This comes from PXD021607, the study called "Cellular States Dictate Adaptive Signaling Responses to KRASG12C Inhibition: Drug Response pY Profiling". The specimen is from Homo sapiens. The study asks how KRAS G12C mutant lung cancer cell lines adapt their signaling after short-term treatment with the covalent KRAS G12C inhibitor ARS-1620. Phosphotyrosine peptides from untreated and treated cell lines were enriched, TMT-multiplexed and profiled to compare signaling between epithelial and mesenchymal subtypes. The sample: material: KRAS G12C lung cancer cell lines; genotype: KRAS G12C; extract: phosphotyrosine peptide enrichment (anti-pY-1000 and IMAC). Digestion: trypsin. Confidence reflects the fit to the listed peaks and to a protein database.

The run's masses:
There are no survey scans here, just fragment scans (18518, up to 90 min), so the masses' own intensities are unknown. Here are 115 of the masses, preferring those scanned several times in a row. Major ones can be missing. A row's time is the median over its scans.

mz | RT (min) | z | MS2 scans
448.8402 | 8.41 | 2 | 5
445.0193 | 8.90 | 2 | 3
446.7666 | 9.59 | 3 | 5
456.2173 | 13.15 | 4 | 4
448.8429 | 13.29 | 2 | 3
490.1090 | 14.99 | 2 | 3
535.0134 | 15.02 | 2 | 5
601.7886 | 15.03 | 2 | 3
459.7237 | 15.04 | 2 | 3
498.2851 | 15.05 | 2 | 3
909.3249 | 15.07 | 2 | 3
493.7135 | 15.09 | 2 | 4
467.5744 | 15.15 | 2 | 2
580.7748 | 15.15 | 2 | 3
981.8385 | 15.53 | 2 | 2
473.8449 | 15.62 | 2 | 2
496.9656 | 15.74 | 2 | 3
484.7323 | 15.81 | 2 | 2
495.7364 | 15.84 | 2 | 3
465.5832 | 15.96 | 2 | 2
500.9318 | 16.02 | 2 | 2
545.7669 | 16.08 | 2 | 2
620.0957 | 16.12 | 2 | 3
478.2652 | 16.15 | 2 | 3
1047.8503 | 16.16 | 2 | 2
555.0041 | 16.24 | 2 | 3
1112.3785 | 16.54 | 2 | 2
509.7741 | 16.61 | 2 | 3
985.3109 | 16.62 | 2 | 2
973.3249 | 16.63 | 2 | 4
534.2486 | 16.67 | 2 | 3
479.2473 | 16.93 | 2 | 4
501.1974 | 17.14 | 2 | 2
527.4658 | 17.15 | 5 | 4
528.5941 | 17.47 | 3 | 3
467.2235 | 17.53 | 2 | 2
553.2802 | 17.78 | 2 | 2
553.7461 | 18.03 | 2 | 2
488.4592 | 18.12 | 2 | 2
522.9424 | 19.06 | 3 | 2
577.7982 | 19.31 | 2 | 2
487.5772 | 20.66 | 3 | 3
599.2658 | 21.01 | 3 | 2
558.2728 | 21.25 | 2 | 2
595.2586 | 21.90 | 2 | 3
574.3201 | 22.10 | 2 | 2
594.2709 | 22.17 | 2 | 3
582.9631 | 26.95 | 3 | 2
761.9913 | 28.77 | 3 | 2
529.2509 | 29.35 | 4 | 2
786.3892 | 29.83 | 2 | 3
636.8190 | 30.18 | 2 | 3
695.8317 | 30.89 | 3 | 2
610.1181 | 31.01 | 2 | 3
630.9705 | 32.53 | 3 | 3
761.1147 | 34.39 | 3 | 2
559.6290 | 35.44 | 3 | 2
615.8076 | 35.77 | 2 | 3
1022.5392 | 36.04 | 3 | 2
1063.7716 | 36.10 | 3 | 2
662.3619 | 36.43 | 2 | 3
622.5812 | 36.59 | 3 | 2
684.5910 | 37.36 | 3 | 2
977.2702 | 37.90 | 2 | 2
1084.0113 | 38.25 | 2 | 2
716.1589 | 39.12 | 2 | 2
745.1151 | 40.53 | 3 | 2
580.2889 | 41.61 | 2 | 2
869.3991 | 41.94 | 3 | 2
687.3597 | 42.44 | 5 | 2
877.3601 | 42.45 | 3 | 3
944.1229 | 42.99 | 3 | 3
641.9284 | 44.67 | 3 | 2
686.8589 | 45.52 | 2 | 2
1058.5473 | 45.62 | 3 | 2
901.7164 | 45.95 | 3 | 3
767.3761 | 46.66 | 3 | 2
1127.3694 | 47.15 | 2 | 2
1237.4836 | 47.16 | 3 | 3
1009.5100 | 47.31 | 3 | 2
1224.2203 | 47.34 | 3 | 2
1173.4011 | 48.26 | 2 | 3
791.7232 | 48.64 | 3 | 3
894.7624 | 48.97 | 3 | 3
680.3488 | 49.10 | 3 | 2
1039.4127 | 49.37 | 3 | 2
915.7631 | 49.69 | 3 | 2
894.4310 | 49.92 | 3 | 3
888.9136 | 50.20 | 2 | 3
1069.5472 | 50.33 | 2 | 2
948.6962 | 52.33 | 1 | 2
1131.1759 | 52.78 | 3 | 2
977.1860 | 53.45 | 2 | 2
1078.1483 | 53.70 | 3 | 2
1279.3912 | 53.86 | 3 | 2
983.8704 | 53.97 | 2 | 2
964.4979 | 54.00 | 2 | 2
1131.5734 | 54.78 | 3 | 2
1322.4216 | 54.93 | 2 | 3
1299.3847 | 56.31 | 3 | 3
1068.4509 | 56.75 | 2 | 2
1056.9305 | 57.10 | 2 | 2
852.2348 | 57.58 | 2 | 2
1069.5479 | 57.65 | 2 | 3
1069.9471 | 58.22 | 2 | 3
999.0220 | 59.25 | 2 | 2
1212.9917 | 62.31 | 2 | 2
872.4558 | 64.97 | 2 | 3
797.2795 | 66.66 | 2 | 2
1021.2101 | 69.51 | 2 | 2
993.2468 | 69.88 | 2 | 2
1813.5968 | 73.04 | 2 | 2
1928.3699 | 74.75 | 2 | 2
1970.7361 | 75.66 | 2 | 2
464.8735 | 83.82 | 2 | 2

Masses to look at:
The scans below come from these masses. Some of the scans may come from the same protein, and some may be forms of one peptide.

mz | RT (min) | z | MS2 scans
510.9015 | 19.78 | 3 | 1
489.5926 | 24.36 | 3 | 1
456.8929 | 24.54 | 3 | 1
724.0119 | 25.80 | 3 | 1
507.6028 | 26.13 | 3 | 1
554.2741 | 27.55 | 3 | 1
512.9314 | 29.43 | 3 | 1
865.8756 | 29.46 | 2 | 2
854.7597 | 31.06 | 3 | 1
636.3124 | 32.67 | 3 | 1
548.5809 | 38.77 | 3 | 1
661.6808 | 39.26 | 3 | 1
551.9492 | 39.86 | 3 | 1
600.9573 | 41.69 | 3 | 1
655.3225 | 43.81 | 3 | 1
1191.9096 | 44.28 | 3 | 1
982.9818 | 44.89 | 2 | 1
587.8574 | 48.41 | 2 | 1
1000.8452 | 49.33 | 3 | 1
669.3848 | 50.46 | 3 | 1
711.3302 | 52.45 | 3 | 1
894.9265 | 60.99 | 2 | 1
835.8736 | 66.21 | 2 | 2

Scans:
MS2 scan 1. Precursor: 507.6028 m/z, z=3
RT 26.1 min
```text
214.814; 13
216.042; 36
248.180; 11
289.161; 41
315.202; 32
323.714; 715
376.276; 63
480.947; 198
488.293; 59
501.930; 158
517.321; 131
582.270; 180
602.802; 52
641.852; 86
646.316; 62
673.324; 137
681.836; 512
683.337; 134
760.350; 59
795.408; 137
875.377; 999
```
Assignments: imm Y(ph) at 216.04, y3-NH3++ at 315.20, y3++ at 323.71, y1+ at 376.28, prec-NH3+++ at 501.93, b3+ at 517.32, y7++ at 602.80, b4+ at 760.35, b5+ at 875.38
Top candidate: (+229.16)-SSIY(+79.97)DNRK(+229.16) (confidence 70%)

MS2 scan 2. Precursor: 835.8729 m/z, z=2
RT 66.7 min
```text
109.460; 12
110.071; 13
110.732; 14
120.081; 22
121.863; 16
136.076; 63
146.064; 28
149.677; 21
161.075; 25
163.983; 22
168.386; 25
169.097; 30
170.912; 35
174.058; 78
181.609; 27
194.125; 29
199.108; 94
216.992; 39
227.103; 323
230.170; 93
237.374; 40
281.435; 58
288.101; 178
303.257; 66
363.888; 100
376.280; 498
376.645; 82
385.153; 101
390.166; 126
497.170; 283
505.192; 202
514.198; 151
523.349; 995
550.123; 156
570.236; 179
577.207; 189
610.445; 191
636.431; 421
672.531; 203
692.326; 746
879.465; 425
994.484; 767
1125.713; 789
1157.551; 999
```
Assignments: imm F at 120.08, imm Y at 136.08, a1+ at 146.06, b1+ at 174.06, PE-CO internal at 199.11, PE internal at 227.10, intact tag at 230.17, b2+ at 288.10, y1+ at 376.28, b3+ at 385.15, PEY internal at 390.17, b4-NH3+ at 497.17, PEYD internal at 505.19, b4+ at 514.20, y2+ at 523.35, y3+ at 636.43, y8++ at 692.33, y4+ at 879.47, y5+ at 994.48, y6+ at 1157.55
Top candidate: (+42.01)-MNPEYDY(+79.97)LFK(+229.16) (confidence 99%)

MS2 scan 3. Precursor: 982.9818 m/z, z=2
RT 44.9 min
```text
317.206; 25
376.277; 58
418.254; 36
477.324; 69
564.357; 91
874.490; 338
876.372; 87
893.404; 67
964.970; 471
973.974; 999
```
Assignments: b1+ at 317.21, y1+ at 376.28, b2+ at 418.25, y2+ at 477.32, y3+ at 564.36, y5+ at 874.49, b5+ at 876.37, prec-NH3++ at 973.97
Top candidate: (+229.16)-STTNY(+79.97)VDFYSTK(+229.16) selected as M+1 (confidence 65%) / (+229.16)-STT(+79.97)NYVDFYSTK(+229.16) selected as M+1 (confidence 20%) / (+229.16)-ST(+79.97)TNYVDFYSTK(+229.16) selected as M+1 (confidence 5%)

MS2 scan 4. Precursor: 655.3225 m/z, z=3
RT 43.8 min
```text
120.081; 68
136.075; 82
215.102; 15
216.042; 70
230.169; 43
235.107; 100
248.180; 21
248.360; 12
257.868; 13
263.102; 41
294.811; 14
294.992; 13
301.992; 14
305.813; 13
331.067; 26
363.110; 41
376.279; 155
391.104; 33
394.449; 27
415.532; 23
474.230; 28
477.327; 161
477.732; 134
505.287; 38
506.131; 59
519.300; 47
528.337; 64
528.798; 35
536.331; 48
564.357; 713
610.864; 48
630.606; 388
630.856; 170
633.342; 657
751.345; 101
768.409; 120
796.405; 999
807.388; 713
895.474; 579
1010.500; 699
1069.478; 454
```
Assignments: imm F at 120.08, imm Y at 136.08, VD internal at 215.10, imm Y(ph) at 216.04, intact tag at 230.17, DF-CO internal at 235.11, DF internal at 263.10, Y(+79.97)S internal at 331.07, FY(+79.97)-CO internal at 363.11, y1+ at 376.28, FY(+79.97) internal at 391.10, y2+ at 477.33, y5++ at 477.73, DFY(+79.97) internal at 506.13, b3+ at 519.30, y3+ at 564.36, b4+ at 633.34, a5+ at 768.41, b5+ at 796.41, y4+ at 807.39, b6+ at 895.47, b7+ at 1010.50, y6+ at 1069.48
Top candidate: (+229.16)-STTNYVDFY(+79.97)STK(+229.16) (confidence 99%)

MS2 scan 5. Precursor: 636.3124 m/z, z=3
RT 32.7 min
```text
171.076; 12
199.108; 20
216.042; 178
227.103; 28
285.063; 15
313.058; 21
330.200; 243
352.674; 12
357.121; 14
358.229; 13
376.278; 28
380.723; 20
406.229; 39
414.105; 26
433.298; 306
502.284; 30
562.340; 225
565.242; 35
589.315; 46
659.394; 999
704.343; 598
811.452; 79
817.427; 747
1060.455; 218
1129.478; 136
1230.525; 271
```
Assignments: TP internal at 199.11, imm Y(ph) at 216.04, PE internal at 227.10, y4++ at 330.20, IY(+79.97) internal at 357.12, b1+ at 358.23, y1+ at 376.28, y5++ at 380.72, y2+ at 433.30, b3+ at 502.28, y3+ at 562.34, b4+ at 589.32, y4+ at 659.39, b5+ at 704.34, b6+ at 817.43, b7+ at 1060.46, b8-H2O+ at 1129.48, b9-H2O+ at 1230.53
Top candidate: (+229.16)-QGSSDIY(+79.97)STPEGK(+229.16) (confidence 98%)

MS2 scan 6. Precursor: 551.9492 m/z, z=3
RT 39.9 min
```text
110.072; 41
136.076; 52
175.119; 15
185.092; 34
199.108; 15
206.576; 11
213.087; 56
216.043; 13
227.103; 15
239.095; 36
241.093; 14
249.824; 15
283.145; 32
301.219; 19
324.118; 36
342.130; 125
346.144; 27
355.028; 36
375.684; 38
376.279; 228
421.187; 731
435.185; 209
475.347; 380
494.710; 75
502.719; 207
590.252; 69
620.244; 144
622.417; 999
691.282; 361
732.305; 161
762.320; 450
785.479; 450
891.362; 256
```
Assignments: imm H at 110.07, imm Y at 136.08, imm Y(ph) at 216.04, y1+ at 376.28, b4++ at 435.19, y2+ at 475.35, b6++ at 590.25, y3+ at 622.42, b3+ at 732.31, y4+ at 785.48
Top candidate: (+229.16)-VY(+79.97)C(+57.02)HYFVK(+229.16) (confidence 95%)

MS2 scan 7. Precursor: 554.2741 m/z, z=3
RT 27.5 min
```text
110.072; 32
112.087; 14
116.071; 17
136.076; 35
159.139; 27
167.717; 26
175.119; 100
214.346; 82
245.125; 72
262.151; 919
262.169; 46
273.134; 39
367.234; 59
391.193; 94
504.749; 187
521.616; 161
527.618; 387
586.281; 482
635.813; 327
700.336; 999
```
Assignments: imm H at 110.07, imm R-NH3 at 112.09, imm Y at 136.08, y1+ at 175.12, y2-NH3+ at 245.13, y2+ at 262.15, b2++ at 262.17, b1+ at 367.23, y3+ at 391.19, b5++ at 504.75, prec-H3PO4+++ at 521.62, b6++ at 586.28, b7++ at 635.81, b8++ at 700.34
Top candidate: (+229.16)-HRIY(+79.97)EYVESR (confidence 98%)

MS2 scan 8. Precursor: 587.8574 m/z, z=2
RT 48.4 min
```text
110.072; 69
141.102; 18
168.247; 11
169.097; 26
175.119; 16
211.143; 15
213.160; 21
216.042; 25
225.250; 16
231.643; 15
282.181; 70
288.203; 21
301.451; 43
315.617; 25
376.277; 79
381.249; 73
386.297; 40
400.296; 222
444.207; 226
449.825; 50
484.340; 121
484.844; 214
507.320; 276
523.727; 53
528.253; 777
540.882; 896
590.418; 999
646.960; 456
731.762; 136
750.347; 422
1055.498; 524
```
Assignments: no ion series assigned
Top candidate: unknown

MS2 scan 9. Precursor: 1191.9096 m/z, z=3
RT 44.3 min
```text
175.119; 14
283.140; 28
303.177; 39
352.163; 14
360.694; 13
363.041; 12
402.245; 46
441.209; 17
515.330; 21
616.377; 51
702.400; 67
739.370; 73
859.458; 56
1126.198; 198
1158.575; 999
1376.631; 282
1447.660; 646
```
Assignments: y1+ at 175.12, PAN internal at 283.14, y2+ at 303.18, y3+ at 402.25, PANSA internal at 441.21, y4+ at 515.33, y5+ at 616.38, b5+ at 702.40, y7+ at 859.46, y10+ at 1158.58, b11+ at 1376.63, b12+ at 1447.66
Top candidate: (+229.16)-ISNSATY(+79.97)SGSVAPANSALGQTQPSDQDTLVQR selected as M+1 (confidence 85%)

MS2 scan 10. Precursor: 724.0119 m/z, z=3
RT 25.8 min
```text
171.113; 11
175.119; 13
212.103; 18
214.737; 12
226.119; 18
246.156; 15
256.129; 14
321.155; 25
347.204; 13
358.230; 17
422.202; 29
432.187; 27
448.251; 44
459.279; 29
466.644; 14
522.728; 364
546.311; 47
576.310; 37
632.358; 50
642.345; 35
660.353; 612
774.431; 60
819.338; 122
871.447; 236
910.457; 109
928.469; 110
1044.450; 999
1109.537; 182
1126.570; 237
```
Assignments: y1+ at 175.12, NP internal at 212.10, PQ internal at 226.12, y2+ at 246.16, GPT internal at 256.13, y3+ at 347.20, b1+ at 358.23, y4+ at 448.25, b2+ at 459.28, y8++ at 522.73, b3+ at 546.31, y5+ at 576.31, a4+ at 632.36, b4-H2O+ at 642.35, b4+ at 660.35, y6+ at 819.34, b6+ at 871.45, b7-H2O+ at 910.46, b7+ at 928.47, y8+ at 1044.45, b9-NH3+ at 1109.54, b9+ at 1126.57
Top candidate: (+229.16)-QTSNPNGPTPQY(+79.97)QTTAR (confidence 99%)

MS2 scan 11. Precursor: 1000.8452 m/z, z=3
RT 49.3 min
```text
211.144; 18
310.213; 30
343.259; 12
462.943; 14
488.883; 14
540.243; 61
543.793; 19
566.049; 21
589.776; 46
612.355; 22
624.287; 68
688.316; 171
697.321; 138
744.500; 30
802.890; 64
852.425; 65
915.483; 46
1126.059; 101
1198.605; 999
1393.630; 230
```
Assignments: PL internal at 211.14, PLV internal at 310.21, b1+ at 343.26, b7++ at 540.24, b8++ at 589.78, b4+ at 612.36, b9-H2O++ at 624.29, b10-H2O++ at 688.32, b10++ at 697.32, y7+ at 915.48, y19++ at 1126.06, y10+ at 1198.61, b10+ at 1393.63
Top candidate: (+229.16)-LPGDHSY(+79.97)VSQPLVVPADQQLEIER selected as M+1 (confidence 90%)

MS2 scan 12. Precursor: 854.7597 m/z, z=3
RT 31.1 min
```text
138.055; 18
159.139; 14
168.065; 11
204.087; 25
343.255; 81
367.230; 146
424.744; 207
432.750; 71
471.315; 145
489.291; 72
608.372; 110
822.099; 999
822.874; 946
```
Assignments: b1+ at 343.26, y4++ at 367.23, y5++ at 424.74, b5++ at 432.75, b2+ at 471.32, b6++ at 489.29, b3+ at 608.37
Top candidate: (+229.16)-LQHQQLYY(+79.97)SQDDSNRK(+229.16) selected as M+1 (confidence 40%) / (+229.16)-LQHQQLY(+79.97)YSQDDSNRK(+229.16) selected as M+1 (confidence 35%) / (+229.16)-LQHQQLYYS(+79.97)QDDSNRK(+229.16) selected as M+1 (confidence 15%)

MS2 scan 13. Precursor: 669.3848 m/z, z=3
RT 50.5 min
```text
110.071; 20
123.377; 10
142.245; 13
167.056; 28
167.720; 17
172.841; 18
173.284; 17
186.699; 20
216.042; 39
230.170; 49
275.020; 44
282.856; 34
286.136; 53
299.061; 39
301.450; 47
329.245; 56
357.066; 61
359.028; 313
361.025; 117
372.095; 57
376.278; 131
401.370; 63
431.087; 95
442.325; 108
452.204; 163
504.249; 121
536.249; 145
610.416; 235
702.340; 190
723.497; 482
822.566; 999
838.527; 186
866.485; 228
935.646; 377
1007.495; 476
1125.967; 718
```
Assignments: imm H at 110.07, imm Y(ph) at 216.04, intact tag at 230.17, y1+ at 376.28, b2+ at 442.33, y4++ at 452.20, y6-CH4SO++ at 504.25, y6++ at 536.25, b4+ at 610.42, y3-CH4SO+ at 702.34, b5+ at 723.50, b6+ at 822.57, b7+ at 935.65, y6-CH4SO+ at 1007.50
Top candidate: (+229.16)-VLPALVIPAHY(+79.97)M(+15.99)K(+229.16) (confidence 98%)

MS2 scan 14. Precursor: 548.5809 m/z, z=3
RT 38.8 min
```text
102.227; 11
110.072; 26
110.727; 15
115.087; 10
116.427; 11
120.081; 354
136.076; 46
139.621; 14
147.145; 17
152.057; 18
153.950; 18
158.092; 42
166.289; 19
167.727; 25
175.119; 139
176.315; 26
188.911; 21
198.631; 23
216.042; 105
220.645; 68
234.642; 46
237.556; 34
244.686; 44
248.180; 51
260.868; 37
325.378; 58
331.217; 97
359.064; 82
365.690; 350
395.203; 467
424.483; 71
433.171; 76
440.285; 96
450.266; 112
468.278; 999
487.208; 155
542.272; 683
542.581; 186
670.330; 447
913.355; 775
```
Assignments: imm H at 110.07, imm F at 120.08, imm Y at 136.08, y1-NH3+ at 158.09, y1+ at 175.12, imm Y(ph) at 216.04, b2++ at 234.64, b1+ at 331.22, DY(+79.97) internal at 359.06, b4++ at 365.69, y3+ at 395.20, a2+ at 440.29, b2-H2O+ at 450.27, b2+ at 468.28, b5++ at 487.21, y4+ at 542.27, y5+ at 670.33, y6+ at 913.36
Top candidate: (+229.16)-THFDY(+79.97)QFGYR selected as M+1 (confidence 99%)

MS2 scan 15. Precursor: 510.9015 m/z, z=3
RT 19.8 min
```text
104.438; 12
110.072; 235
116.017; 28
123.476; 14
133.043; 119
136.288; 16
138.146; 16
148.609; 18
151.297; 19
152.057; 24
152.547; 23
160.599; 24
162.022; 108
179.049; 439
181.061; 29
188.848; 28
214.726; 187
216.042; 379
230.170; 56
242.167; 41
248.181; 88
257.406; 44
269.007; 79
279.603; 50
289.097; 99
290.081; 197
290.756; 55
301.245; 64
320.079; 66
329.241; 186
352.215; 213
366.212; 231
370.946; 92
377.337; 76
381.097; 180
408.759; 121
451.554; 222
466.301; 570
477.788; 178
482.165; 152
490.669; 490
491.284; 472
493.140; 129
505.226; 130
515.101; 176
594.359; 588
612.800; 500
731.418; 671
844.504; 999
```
Assignments: imm H at 110.07, imm C(cam) at 133.04, y1+ at 179.05, imm Y(ph) at 216.04, intact tag at 230.17, y2-H2O+ at 289.10, y2-NH3+ at 290.08, a1+ at 301.25, b1+ at 329.24, b4++ at 366.21, HY(+79.97) internal at 381.10, b2+ at 466.30, b6++ at 491.28, prec-NH3+++ at 505.23, b3+ at 594.36, b7++ at 612.80, b4+ at 731.42, b5+ at 844.50
Top candidate: (+229.16)-VHQHIHY(+79.97)QC(+57.02) (confidence 99%)

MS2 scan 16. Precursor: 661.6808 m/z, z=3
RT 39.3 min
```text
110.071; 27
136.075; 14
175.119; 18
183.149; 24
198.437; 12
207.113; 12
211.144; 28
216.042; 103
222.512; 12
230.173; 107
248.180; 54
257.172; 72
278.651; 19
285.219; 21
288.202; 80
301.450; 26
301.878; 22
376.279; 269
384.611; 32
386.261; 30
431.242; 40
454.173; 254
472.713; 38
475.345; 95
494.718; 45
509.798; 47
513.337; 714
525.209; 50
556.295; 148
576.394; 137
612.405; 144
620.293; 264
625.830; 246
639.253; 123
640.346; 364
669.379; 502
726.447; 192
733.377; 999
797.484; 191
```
Assignments: imm H at 110.07, imm Y at 136.08, IP-CO internal at 183.15, IP internal at 211.14, imm Y(ph) at 216.04, y2++ at 257.17, y1+ at 376.28, PIY(+79.97) internal at 454.17, y2+ at 513.34, PIY(+79.97)A internal at 525.21, b3-CH4SO+ at 556.30, y3+ at 612.41, b3+ at 620.29, y8++ at 625.83, PIY(+79.97)AN internal at 639.25, prec-CH4SO+++ at 640.35, b4-CH4SO+ at 669.38, y4+ at 726.45, b4+ at 733.38, y5+ at 797.48
Top candidate: (+229.16)-M(+15.99)QDIPIY(+79.97)ANVHK(+229.16) (confidence 99%)

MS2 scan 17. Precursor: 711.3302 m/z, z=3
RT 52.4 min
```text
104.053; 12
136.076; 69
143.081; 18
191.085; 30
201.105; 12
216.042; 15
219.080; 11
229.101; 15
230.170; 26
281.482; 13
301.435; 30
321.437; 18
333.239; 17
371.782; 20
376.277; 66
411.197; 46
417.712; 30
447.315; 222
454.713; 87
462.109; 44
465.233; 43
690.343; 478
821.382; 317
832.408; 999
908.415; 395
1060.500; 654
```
Assignments: imm M at 104.05, imm Y at 136.08, SM-CO internal at 191.09, PM-CO internal at 201.11, imm Y(ph) at 216.04, SM internal at 219.08, PM internal at 229.10, intact tag at 230.17, y1+ at 376.28, y4++ at 411.20, y2+ at 447.32, y5++ at 454.71, SMY(+79.97) internal at 462.11, y3+ at 690.34, y4+ at 821.38, b5+ at 832.41, y5+ at 908.42, b7+ at 1060.50
Top candidate: (+229.16)-LMNEDPMYSMY(+79.97)AK(+229.16) selected as M+1 (confidence 99%)

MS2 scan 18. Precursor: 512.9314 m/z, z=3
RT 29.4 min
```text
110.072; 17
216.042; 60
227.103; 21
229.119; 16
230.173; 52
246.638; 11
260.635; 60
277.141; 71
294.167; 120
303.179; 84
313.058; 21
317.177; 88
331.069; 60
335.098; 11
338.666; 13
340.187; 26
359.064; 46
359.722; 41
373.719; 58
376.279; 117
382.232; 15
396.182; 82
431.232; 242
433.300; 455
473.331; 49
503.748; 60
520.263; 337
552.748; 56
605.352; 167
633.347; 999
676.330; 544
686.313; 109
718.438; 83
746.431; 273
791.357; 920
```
Assignments: imm Y(ph) at 216.04, intact tag at 230.17, y3++ at 338.67, y1+ at 376.28, y4++ at 396.18, y2+ at 433.30, y3+ at 676.33, y4+ at 791.36
Top candidate: (+229.16)-ILSSDDY(+79.97)GK(+229.16) selected as M+1 (confidence 85%)

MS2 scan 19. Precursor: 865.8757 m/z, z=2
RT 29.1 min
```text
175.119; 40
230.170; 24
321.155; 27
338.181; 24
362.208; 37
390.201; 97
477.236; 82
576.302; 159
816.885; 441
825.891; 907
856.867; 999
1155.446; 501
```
Assignments: y1+ at 175.12, intact tag at 230.17, y2-NH3+ at 321.16, y2+ at 338.18, a1+ at 362.21, b1+ at 390.20, b2+ at 477.24, b3+ at 576.30, prec-H3PO4++ at 816.89, prec-H2O++ at 856.87, y10+ at 1155.45
Top candidate: (+229.16)-C(+57.02)SVGTY(+79.97)NSSGAYR (confidence 80%) / (+229.16)-C(+57.02)SVGTYNSSGAY(+79.97)R (confidence 5%)

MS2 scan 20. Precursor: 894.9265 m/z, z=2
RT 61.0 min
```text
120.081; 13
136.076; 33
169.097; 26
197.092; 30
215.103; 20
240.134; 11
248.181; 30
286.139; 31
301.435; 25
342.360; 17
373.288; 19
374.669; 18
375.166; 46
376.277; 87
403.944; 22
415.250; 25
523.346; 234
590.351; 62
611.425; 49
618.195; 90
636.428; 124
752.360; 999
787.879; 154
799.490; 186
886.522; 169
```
Assignments: imm F at 120.08, imm Y at 136.08, AP internal at 169.10, b2-H2O+ at 197.09, b2+ at 215.10, b3+ at 286.14, y1+ at 376.28, y2+ at 523.35, PY(+79.97)NY internal at 618.20, y3+ at 636.43, y9++ at 752.36, y10++ at 787.88, y4+ at 799.49, y5+ at 886.52
Top candidate: (+42.01)-ATAPY(+79.97)NYSYIFK(+229.16) (confidence 80%) / (+42.01)-ATAPYNY(+79.97)SYIFK(+229.16) (confidence 20%)

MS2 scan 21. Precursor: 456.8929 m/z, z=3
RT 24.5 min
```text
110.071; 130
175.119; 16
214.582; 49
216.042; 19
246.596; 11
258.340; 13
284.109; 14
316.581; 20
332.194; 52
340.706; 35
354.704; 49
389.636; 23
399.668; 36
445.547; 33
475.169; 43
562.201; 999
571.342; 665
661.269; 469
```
Assignments: imm H at 110.07, y1+ at 175.12, imm Y(ph) at 216.04, b4++ at 354.70, y6++ at 399.67, y3+ at 475.17, y4+ at 562.20, b3+ at 571.34, y5+ at 661.27
Top candidate: (+229.16)-NLNHVSY(+79.97)GR (confidence 99%)

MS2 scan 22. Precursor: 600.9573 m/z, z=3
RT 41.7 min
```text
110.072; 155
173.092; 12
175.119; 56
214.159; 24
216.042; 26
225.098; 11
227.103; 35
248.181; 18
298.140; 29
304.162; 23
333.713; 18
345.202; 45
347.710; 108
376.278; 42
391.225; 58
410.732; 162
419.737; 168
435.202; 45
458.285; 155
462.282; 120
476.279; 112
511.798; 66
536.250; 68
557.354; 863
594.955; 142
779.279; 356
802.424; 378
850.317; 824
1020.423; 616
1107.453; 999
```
Assignments: imm H at 110.07, y1+ at 175.12, imm Y(ph) at 216.04, HS internal at 225.10, y2+ at 304.16, b1+ at 345.20, b4++ at 347.71, b5++ at 391.23, b6-H2O++ at 410.73, b6++ at 419.74, y3+ at 435.20, b2+ at 458.29, b7++ at 476.28, b8++ at 511.80, y4+ at 536.25, b3+ at 557.35, prec-H2O+++ at 594.96, y5+ at 779.28, y6+ at 850.32, y8+ at 1020.42, y9+ at 1107.45
Top candidate: (+229.16)-DIVHSGLAY(+79.97)TMER (confidence 99%)

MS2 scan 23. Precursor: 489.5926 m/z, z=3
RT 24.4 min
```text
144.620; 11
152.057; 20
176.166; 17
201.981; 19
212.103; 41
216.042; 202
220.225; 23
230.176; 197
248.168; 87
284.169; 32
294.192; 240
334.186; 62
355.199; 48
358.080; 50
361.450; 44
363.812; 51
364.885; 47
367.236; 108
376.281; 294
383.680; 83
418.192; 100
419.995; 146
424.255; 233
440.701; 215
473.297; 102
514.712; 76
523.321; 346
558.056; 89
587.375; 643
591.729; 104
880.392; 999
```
Assignments: NP internal at 212.10, imm Y(ph) at 216.04, y3++ at 294.19, Y(+79.97)N internal at 358.08, b1+ at 367.24, y1+ at 376.28, b4++ at 383.68, b2+ at 424.26, b5++ at 440.70, y2-NH3+ at 473.30, b3+ at 523.32, y3+ at 587.38, b5+ at 880.39
Top candidate: (+229.16)-HGVY(+79.97)NPNK(+229.16) (confidence 95%)

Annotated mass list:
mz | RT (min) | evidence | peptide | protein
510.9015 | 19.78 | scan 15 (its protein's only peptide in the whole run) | (+229.16)-VHQHIHY(+79.97)QC(+57.02) | FGFRL1 (rests on one peptide)
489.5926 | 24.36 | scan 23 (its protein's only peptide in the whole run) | (+229.16)-HGVY(+79.97)NPNK(+229.16) | MDH2 (rests on one peptide)
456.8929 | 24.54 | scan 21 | (+229.16)-NLNHVSY(+79.97)GR | GLUD1 (or a close relative)
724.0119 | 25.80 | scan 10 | (+229.16)-QTSNPNGPTPQY(+79.97)QTTAR | PKP4
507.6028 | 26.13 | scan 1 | (+229.16)-SSIY(+79.97)DNRK(+229.16) (uncertain) | ARAP2, if the peptide is right
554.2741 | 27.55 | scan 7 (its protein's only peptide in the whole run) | (+229.16)-HRIY(+79.97)EYVESR | PRPF31 (rests on one peptide)
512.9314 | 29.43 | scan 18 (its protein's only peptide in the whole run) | (+229.16)-ILSSDDY(+79.97)GK(+229.16) selected as M+1 | SPTBN1 (rests on one peptide)
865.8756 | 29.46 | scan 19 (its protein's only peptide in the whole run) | (+229.16)-C(+57.02)SVGTY(+79.97)NSSGAYR (site uncertain) | MYO10 (rests on one peptide)
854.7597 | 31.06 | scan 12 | (+229.16)-LQHQQLYY(+79.97)SQDDSNRK(+229.16) selected as M+1 (site uncertain) | PKP4
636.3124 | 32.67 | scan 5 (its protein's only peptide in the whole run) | (+229.16)-QGSSDIY(+79.97)STPEGK(+229.16) | SHC3 (rests on one peptide)
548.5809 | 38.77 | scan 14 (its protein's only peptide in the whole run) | (+229.16)-THFDY(+79.97)QFGYR selected as M+1 | LARP1 (rests on one peptide)
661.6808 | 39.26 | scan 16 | (+229.16)-M(+15.99)QDIPIY(+79.97)ANVHK(+229.16) | ARAP2
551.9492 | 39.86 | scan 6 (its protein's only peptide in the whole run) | (+229.16)-VY(+79.97)C(+57.02)HYFVK(+229.16) | MRPL22 (rests on one peptide)
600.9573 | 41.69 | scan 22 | (+229.16)-DIVHSGLAY(+79.97)TMER | GLUD1
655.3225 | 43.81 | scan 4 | (+229.16)-STTNYVDFY(+79.97)STK(+229.16) | PKP4
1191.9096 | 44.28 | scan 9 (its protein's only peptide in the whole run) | (+229.16)-ISNSATY(+79.97)SGSVAPANSALGQTQPSDQDTLVQR selected as M+1 | PDLIM5 (rests on one peptide)
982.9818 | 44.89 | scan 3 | (+229.16)-STTNY(+79.97)VDFYSTK(+229.16) selected as M+1 (site uncertain) | PKP4
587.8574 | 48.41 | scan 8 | unlabelled | -
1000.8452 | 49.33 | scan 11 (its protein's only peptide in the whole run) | (+229.16)-LPGDHSY(+79.97)VSQPLVVPADQQLEIER selected as M+1 | FAM171A1 (rests on one peptide)
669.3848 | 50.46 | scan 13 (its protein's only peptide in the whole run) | (+229.16)-VLPALVIPAHY(+79.97)M(+15.99)K(+229.16) | FAM171A1 (rests on one peptide)
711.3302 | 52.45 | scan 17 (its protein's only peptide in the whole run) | (+229.16)-LMNEDPMYSMY(+79.97)AK(+229.16) selected as M+1 | STAM (rests on one peptide)
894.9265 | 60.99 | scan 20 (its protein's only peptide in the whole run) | (+42.01)-ATAPY(+79.97)NYSYIFK(+229.16) (site uncertain) | RAB14 (rests on one peptide)
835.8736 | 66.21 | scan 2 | (+42.01)-MNPEYDY(+79.97)LFK(+229.16) | RAB1A (or a close relative)

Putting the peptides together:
- Scans 3, 4, 10 and 12: 3 peptides of Plakophilin-4 (PKP4, Q99569). These scans cover residues 295-311, 1109-1124 and 1164-1175 of its 1192 residues.
- Scans 11 and 13: 2 peptides of Protein FAM171A1 (FAM171A1, Q5VUB5). These scans cover residues 577-613 of its 890 residues.
- Scans 21 and 22: 2 peptides of Glutamate dehydrogenase 1, mitochondrial (GLUD1, P00367). These scans cover residues 445-453 and 504-516 of its 558 residues. 1 of the peptides could also come from a close relative.